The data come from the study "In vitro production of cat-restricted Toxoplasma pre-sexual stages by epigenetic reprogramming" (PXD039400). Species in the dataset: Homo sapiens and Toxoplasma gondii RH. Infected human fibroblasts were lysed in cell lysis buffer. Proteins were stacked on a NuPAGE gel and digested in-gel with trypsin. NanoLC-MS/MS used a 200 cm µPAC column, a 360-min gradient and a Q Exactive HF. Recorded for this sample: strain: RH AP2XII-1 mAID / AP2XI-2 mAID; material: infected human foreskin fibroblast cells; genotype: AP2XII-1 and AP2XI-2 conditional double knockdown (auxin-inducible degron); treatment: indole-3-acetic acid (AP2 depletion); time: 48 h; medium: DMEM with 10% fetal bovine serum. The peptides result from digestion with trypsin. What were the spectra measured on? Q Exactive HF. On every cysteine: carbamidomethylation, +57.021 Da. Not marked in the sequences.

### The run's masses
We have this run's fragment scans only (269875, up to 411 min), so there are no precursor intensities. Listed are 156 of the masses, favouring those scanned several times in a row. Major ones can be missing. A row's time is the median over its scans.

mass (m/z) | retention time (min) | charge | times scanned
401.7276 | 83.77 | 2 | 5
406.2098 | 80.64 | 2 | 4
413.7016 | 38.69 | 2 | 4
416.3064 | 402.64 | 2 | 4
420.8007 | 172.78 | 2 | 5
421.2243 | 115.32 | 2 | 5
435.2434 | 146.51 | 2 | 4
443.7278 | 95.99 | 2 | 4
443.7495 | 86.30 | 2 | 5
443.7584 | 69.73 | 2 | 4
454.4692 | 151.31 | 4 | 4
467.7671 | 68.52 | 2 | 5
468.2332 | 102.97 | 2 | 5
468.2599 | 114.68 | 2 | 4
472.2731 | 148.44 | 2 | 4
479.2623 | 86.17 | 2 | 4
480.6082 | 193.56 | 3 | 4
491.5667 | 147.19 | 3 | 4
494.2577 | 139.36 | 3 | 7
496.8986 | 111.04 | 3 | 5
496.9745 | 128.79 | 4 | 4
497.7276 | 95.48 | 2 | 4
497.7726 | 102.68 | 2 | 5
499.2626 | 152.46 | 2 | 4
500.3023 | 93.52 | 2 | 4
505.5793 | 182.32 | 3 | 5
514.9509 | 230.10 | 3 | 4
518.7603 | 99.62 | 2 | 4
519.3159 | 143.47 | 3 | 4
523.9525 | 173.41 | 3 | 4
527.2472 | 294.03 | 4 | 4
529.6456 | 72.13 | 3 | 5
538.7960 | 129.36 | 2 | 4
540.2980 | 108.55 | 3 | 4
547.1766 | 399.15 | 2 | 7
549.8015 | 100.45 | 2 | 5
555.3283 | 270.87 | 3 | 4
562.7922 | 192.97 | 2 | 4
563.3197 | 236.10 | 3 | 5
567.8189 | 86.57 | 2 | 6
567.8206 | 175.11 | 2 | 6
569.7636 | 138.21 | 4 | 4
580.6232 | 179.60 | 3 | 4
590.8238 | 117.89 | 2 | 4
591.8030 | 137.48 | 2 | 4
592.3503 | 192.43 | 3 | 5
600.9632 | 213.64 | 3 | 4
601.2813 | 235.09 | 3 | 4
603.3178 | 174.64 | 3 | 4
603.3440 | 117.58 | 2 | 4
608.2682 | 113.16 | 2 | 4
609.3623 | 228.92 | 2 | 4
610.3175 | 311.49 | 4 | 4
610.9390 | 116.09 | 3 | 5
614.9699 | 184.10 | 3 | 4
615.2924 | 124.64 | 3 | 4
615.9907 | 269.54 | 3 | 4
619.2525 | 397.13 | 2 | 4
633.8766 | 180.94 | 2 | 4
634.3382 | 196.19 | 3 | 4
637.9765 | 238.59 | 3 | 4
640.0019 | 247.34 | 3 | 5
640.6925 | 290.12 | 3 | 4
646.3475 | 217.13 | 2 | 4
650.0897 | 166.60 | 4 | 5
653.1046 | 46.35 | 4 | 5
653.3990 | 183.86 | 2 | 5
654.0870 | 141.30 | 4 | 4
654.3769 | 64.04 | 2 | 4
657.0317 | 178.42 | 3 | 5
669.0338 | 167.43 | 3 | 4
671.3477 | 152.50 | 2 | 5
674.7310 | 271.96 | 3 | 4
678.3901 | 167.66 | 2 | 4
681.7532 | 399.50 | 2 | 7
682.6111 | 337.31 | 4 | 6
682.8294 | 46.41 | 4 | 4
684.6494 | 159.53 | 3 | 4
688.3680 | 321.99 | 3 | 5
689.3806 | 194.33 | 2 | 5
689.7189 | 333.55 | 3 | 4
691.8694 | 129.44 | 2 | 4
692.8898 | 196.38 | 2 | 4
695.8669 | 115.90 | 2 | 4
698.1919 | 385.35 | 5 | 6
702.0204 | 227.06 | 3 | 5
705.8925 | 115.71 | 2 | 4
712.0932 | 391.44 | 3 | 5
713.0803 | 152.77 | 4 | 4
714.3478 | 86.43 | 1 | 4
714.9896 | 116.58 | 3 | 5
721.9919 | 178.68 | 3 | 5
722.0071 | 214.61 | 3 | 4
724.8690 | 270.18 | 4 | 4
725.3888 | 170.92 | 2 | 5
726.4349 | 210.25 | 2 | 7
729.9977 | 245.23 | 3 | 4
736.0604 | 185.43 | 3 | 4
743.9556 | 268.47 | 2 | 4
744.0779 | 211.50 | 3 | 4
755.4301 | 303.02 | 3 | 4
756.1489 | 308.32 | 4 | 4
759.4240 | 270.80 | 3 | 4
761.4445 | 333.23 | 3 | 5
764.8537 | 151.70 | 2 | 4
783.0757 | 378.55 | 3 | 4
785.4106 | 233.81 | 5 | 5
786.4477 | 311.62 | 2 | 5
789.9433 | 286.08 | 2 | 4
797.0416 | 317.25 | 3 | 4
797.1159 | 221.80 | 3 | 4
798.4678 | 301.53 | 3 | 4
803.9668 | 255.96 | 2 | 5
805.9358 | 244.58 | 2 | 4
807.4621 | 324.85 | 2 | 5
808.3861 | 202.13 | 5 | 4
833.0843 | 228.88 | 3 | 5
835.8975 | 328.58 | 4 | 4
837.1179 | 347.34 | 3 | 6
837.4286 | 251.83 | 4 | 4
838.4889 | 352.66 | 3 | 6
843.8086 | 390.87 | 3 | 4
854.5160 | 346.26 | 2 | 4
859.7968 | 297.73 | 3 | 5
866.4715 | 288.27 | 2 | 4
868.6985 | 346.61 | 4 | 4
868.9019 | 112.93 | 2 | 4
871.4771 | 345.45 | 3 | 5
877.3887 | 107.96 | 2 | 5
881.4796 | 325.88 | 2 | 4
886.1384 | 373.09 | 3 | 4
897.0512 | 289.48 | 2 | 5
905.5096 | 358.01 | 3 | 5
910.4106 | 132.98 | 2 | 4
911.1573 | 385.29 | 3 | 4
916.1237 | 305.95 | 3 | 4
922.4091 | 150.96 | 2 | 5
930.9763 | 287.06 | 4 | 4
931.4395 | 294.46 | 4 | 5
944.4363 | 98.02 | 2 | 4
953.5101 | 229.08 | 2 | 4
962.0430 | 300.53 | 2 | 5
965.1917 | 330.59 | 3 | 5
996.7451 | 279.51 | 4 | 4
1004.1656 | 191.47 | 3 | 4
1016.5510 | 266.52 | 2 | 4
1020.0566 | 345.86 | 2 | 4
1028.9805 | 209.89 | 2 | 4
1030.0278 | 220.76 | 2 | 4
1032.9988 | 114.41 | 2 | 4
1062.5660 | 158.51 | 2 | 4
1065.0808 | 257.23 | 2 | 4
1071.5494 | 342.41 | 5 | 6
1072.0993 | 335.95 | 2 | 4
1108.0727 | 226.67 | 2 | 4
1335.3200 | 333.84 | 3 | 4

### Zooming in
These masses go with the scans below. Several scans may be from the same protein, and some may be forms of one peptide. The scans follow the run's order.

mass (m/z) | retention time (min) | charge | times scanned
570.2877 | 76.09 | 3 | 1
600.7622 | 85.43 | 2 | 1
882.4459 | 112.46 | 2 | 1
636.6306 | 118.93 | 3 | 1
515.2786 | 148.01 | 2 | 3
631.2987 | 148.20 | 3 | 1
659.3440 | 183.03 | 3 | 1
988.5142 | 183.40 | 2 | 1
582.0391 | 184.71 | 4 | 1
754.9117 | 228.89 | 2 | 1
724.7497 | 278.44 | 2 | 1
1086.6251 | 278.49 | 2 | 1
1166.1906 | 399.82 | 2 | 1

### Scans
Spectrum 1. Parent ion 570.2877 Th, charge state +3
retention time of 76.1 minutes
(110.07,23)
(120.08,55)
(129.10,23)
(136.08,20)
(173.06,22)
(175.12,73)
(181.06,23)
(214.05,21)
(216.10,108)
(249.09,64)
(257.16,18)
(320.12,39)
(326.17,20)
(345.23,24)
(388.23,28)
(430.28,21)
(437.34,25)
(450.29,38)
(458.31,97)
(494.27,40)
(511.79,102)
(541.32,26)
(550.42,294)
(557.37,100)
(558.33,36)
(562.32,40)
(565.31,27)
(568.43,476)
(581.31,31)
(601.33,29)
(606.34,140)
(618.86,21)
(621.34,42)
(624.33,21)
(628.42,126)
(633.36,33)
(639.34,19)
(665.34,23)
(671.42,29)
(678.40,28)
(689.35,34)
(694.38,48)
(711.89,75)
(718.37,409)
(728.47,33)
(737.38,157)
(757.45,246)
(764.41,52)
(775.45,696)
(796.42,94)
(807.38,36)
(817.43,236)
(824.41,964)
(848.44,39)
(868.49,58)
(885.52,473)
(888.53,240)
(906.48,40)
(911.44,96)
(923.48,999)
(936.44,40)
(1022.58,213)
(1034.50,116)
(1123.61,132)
Putative peptide: NGDGELTHQEAVLAVR (confidence 0.90)
Ion assignments: y8 (885.52) | y7 (757.45) | y9 (1022.58) | y10 (1123.61) | y6 (628.42) | y9++ (511.79) | y5 (557.37) | y4 (458.31) | y13++ (711.89) | y1 (175.12) | y8-NH3 (868.49) | y10++ (562.32) | y3 (345.23) | imm H (110.07) | y11++ (618.86) | y2-NH3 (257.16)

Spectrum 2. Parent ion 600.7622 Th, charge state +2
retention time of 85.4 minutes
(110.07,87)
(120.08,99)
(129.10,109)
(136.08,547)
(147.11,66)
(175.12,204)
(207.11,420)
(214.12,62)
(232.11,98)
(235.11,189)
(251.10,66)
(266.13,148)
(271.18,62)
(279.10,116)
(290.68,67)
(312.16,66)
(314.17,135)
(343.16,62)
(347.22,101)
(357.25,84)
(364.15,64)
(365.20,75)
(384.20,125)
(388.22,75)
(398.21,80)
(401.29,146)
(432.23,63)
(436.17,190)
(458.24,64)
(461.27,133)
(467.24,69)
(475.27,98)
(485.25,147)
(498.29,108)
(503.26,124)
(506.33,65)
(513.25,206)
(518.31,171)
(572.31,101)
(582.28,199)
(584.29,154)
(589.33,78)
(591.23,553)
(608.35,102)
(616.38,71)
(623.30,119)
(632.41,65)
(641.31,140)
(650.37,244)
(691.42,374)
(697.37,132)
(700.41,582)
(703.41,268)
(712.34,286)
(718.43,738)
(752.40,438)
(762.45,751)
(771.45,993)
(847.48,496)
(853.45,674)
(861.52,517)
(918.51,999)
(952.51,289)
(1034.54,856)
Putative peptide: YAEFVHQCF (confidence 0.90)
Ion assignments: y4 (591.23) | imm Y (136.08) | a2 (207.11) | y3-H2O (436.17) | b2 (235.11) | imm F (120.08) | imm H (110.07) | b3 (364.15)

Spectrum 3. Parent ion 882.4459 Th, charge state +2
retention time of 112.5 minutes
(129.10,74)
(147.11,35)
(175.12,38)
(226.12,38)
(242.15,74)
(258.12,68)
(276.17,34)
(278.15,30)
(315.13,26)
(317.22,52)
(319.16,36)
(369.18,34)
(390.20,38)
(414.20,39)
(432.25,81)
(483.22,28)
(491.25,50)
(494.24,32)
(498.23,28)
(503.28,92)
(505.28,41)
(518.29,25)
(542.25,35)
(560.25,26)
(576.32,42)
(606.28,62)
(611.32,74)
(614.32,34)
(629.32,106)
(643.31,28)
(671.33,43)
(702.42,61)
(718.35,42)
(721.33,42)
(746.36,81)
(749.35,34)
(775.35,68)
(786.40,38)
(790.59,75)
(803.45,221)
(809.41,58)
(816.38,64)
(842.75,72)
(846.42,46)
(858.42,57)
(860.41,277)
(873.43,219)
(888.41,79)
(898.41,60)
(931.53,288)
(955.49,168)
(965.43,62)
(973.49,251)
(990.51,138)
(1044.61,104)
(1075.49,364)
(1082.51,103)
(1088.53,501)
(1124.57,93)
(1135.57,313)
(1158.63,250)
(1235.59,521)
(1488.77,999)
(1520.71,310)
Putative peptide: KNDGTISTEELAQVMK (confidence 0.90)
Ion assignments: b10 (1075.49) | y10 (1135.57) | p-H2O++ (873.43) | b6 (629.32) | b6-H2O (611.32) | y1-H2O (129.10) | y5 (576.32) | y4 (505.28) | b2-NH3 (226.12) | y1 (147.11) | y2 (278.15) | b5-H2O (498.23)

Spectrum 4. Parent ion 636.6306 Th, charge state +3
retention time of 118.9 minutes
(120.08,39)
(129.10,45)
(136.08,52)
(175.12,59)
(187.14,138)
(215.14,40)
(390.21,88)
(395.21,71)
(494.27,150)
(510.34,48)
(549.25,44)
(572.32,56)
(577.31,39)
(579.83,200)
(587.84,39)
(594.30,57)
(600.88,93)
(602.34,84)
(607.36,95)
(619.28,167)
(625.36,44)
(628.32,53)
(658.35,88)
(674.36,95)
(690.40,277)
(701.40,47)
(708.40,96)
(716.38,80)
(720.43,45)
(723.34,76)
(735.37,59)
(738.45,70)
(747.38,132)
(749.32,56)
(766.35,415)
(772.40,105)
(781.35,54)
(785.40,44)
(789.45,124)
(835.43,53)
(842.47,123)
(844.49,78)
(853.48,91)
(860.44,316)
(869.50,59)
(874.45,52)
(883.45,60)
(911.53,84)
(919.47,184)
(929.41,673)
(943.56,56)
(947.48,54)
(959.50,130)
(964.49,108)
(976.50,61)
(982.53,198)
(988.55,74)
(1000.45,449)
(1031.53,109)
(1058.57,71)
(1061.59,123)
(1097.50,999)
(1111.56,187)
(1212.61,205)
Putative peptide: TLCSSM[Oxidation]TEEDIDHLIK (confidence 0.99)
Ion assignments: y10 (1212.61) | y8 (982.53) | y9 (1111.56) | y3++ (187.14) | y8-H2O (964.49) | y5-H2O (607.36) | y7 (853.48) | y6 (738.45) | y4 (510.34) | y1-H2O (129.10) | y6-H2O (720.43) | y5 (625.36) | b2 (215.14)
Likely interfering peptide: VHSAVITVPAYFNDSQR, charge 3, m/z 635.33; its peaks: y1 (175.12) | y3 (390.21) | b4 (395.21) | b5 (494.27) | y5 (619.28) | y6 (766.35) | y7 (929.41) | y8 (1000.45) | y9 (1097.50)

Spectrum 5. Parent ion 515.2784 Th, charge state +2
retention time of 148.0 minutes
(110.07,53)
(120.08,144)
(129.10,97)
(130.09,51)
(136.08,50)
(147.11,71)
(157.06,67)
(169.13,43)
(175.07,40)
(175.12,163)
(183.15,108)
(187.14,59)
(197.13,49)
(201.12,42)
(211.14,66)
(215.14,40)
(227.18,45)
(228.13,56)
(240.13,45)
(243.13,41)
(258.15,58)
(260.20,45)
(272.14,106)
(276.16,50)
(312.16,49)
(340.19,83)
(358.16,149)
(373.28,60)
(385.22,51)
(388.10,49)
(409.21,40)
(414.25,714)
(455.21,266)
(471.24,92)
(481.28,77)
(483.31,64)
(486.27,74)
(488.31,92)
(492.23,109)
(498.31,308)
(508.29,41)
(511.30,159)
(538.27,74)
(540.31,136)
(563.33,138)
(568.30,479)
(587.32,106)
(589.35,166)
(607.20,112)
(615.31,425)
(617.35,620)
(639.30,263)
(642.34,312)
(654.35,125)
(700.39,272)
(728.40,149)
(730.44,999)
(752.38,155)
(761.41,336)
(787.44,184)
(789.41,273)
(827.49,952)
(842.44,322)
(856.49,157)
Putative peptide: SDPLEDLIK (confidence 0.99)
Ion assignments: y6 (730.44) | y7 (827.49) | y7++ (414.25) | y5 (617.35) | int. PLEDL (568.30) | int. DPLE (455.21) | int. LED (358.16) | y1-H2O (129.10) | int. LEDL (471.24) | y4 (488.31) | int. PLE (340.19) | y1 (147.11) | y3 (373.28) | y1-NH3 (130.09) | y2 (260.20) | a2 (175.07)

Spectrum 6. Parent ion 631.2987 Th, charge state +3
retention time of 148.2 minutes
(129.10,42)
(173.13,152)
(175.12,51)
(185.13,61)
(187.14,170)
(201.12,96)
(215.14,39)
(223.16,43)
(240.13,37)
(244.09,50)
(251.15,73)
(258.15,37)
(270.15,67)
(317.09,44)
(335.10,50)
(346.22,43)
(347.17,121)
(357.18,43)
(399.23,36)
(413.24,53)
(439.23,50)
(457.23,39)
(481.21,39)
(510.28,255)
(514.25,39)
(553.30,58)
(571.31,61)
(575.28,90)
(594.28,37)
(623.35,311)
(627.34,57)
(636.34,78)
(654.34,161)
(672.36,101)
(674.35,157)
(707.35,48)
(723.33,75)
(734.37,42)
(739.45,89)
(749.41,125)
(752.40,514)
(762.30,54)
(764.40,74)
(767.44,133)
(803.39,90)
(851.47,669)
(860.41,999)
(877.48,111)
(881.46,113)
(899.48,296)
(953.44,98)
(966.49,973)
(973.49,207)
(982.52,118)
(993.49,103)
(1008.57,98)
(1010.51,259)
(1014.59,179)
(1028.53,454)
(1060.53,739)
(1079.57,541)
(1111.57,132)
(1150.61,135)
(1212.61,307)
Against scan 4, the neutral mass is about 16.00 Da lighter. Recurring here: scan 4's b2, y3++, y8, y9 and y10.
Putative peptide: TLCSSMTEEDIDHLIK (confidence 0.90)
Ion assignments: y10 (1212.61) | y3++ (187.14) | y9 (1111.57) | y8 (982.52) | y1-H2O (129.10) | b2 (215.14)
Likely interfering peptide: EKLEATINELV, charge 2, m/z 629.85; its peaks: b2 (258.15) | b5 (571.31) | b6 (672.36) | b8 (899.48) | b9 (1028.53)

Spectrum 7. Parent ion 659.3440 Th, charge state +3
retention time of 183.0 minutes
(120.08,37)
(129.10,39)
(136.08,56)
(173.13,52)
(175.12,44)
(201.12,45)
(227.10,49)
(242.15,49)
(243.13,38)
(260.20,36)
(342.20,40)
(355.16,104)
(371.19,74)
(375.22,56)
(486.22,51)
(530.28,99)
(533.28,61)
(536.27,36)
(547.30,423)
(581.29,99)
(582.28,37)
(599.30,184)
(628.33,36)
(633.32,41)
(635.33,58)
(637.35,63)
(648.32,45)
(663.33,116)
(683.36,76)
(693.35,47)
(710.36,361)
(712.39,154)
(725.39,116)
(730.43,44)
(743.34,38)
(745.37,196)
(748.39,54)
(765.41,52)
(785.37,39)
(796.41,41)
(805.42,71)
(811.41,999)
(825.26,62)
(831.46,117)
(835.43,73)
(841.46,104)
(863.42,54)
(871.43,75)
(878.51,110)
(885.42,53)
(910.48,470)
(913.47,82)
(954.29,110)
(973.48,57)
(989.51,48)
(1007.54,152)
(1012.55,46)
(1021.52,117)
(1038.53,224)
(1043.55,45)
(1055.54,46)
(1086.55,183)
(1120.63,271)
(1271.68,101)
Putative peptide: IQELDLPEQVTYPQFR (confidence 0.99)
Ion assignments: y6 (811.41) | y7 (910.48) | y4 (547.30) | y5 (710.36) | y8 (1038.53) | b5 (599.30) | b6 (712.39) | int. PEQ (355.16) | b5-H2O (581.29) | y4-NH3 (530.28) | b3 (371.19) | imm Y (136.08) | int. VT-CO (173.13) | int. QELD (486.22) | int. PE (227.10) | b2 (242.15) | int. VT (201.12) | y1 (175.12) | int. LDL (342.20) | int. EL (243.13) | imm F (120.08) | b5-NH3 (582.28)

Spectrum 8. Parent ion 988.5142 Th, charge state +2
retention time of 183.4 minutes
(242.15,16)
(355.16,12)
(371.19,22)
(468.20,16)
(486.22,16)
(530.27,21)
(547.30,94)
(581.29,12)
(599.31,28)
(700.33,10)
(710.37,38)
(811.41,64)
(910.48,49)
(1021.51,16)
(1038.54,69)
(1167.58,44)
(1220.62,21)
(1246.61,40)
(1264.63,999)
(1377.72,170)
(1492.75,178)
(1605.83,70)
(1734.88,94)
The same neutral mass as scan 7, at another charge and at about the same time. Shared peaks include that scan's b2, b3, b5, y4, y5, y6, y7 and y8.
Putative peptide: IQELDLPEQVTYPQFR (confidence 0.99)
Ion assignments: y10 (1264.63) | y12 (1492.75) | y11 (1377.72) | y4 (547.30) | y14 (1734.88) | y13 (1605.83) | y8 (1038.54) | y6 (811.41) | y7 (910.48) | y9 (1167.58) | y10-H2O (1246.61) | y5 (710.37) | b5 (599.31) | b3 (371.19) | y4-NH3 (530.27) | int. QELD (486.22) | b2 (242.15) | y8-NH3 (1021.51) | int. PEQ (355.16) | b5-H2O (581.29)

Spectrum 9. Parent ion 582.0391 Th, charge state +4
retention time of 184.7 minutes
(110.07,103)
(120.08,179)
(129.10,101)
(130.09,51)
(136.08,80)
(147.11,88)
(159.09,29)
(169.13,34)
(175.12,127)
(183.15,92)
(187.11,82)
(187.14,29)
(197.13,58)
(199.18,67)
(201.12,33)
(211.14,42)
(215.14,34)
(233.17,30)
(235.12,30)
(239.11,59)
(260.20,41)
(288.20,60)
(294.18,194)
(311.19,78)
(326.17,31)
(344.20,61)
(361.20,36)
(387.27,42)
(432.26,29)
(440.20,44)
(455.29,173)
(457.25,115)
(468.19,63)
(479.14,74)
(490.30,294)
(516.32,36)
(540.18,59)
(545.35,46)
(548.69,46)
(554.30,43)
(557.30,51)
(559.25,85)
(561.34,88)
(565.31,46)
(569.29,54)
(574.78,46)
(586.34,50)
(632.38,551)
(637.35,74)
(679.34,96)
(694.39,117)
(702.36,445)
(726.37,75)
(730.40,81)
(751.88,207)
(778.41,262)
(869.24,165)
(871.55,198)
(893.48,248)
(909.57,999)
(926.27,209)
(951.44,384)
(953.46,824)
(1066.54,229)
Putative peptide: no confident match

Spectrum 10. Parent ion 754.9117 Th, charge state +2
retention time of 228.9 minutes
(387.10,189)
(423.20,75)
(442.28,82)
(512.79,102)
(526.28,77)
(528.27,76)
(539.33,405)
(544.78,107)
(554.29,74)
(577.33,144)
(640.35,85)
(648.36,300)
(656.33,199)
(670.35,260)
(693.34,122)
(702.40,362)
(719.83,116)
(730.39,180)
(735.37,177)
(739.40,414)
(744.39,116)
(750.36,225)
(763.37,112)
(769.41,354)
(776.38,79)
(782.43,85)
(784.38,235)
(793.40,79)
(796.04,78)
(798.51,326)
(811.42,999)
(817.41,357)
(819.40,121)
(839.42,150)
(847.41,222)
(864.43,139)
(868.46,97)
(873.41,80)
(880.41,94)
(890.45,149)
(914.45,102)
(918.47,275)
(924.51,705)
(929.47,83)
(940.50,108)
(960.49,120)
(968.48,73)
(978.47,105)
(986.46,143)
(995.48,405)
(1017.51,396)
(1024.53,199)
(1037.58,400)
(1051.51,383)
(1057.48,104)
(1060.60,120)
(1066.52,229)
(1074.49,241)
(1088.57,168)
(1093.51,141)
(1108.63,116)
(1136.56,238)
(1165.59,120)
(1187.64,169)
Putative peptide: no reliable match

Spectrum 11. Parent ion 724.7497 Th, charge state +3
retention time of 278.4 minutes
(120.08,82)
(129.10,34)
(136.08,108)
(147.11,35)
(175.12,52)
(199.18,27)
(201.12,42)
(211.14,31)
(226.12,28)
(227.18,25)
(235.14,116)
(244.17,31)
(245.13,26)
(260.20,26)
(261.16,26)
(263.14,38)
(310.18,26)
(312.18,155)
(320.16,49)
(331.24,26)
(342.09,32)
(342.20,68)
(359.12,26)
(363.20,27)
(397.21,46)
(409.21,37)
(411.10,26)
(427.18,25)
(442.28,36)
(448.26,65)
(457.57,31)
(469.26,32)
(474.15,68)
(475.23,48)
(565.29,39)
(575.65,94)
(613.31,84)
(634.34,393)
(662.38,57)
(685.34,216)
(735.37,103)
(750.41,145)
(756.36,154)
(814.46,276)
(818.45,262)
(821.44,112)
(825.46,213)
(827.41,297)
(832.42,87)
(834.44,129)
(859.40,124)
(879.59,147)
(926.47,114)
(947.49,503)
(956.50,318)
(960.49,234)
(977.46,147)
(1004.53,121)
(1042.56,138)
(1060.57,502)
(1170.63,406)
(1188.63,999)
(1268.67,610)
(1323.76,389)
Putative peptide: LIDVPDPVPALDLGQQLQLK (confidence 0.90)
Ion assignments: y12 (1323.76) | b7 (750.41) | b3 (342.20) | y12++ (662.38) | y1 (147.11) | y1-H2O (129.10) | a2 (199.18) | y2 (260.20) | b2 (227.18)

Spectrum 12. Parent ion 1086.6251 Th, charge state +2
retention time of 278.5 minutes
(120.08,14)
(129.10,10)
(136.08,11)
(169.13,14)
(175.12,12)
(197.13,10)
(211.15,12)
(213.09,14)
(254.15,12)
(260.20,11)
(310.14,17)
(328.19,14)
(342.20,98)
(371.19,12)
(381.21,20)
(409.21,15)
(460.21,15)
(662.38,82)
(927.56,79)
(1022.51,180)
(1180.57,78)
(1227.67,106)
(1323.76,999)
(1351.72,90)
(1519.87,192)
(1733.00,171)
The same neutral mass as scan 11, at another charge and at about the same time. Shared peaks include that scan's b3, y2, y12 and y12++.
Putative peptide: LIDVPDPVPALDLGQQLQLK (confidence 0.90)
Ion assignments: y12 (1323.76) | y14 (1519.87) | b12-H2O (1227.67) | b3 (342.20) | y12++ (662.38) | y8 (927.56) | int. PDP (310.14) | int. IDV (328.19) | int. PD (213.09) | int. VP-CO (169.13) | y2 (260.20) | y1-H2O (129.10) | int. VP (197.13)

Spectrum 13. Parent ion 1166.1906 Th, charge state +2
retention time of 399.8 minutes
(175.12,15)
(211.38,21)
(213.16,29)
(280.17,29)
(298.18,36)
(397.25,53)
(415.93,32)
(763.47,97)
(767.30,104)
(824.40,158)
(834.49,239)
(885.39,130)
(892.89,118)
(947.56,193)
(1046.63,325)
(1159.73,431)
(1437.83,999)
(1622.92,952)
Putative peptide: LVVPSIVNAFMLVLANVVLYR selected as M+1 (confidence 0.90)
Ion assignments: y12 (1437.83) | y14 (1622.92) | y10 (1159.73) | y9 (1046.63) | y7 (834.49) | y8 (947.56) | int. VPSI (397.25) | int. PSI (298.18) | int. PSI-H2O (280.17) | b2 (213.16) | y1 (175.12)

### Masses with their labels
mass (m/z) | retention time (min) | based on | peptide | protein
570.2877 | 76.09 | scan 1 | NGDGELTHQEAVLAVR | Calmodulin (B9PZ33)
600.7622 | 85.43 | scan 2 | YAEFVHQCF | Calmodulin (B9PZ33)
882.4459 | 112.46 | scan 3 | KNDGTISTEELAQVMK | Calmodulin (B9PZ33)
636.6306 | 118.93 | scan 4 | TLCSSM[Oxidation]TEEDIDHLIK | Calmodulin (B9PZ33)
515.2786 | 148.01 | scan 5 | SDPLEDLIK | Calmodulin (B9PZ33)
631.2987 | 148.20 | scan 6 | TLCSSMTEEDIDHLIK | Calmodulin (B9PZ33)
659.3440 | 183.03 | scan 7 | IQELDLPEQVTYPQFR | Calmodulin (B9PZ33)
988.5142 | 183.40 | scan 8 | IQELDLPEQVTYPQFR | Calmodulin (B9PZ33)
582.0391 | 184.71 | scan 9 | no label | -
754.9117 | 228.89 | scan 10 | no label | -
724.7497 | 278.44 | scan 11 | LIDVPDPVPALDLGQQLQLK | CUX1
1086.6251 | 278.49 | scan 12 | LIDVPDPVPALDLGQQLQLK | CUX1
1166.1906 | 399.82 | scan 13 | LVVPSIVNAFMLVLANVVLYR selected as M+1 | GAP40 (B9PRA3)

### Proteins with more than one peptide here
- Scans 1, 2, 3, 4, 5, 6, 7 and 8: 6 peptides of Calmodulin (BN1205_106470, B9PZ33, Toxoplasma gondii). These scans cover residues 18-33, 41-56, 66-74, 82-113 and 125-133 of its 133 residues.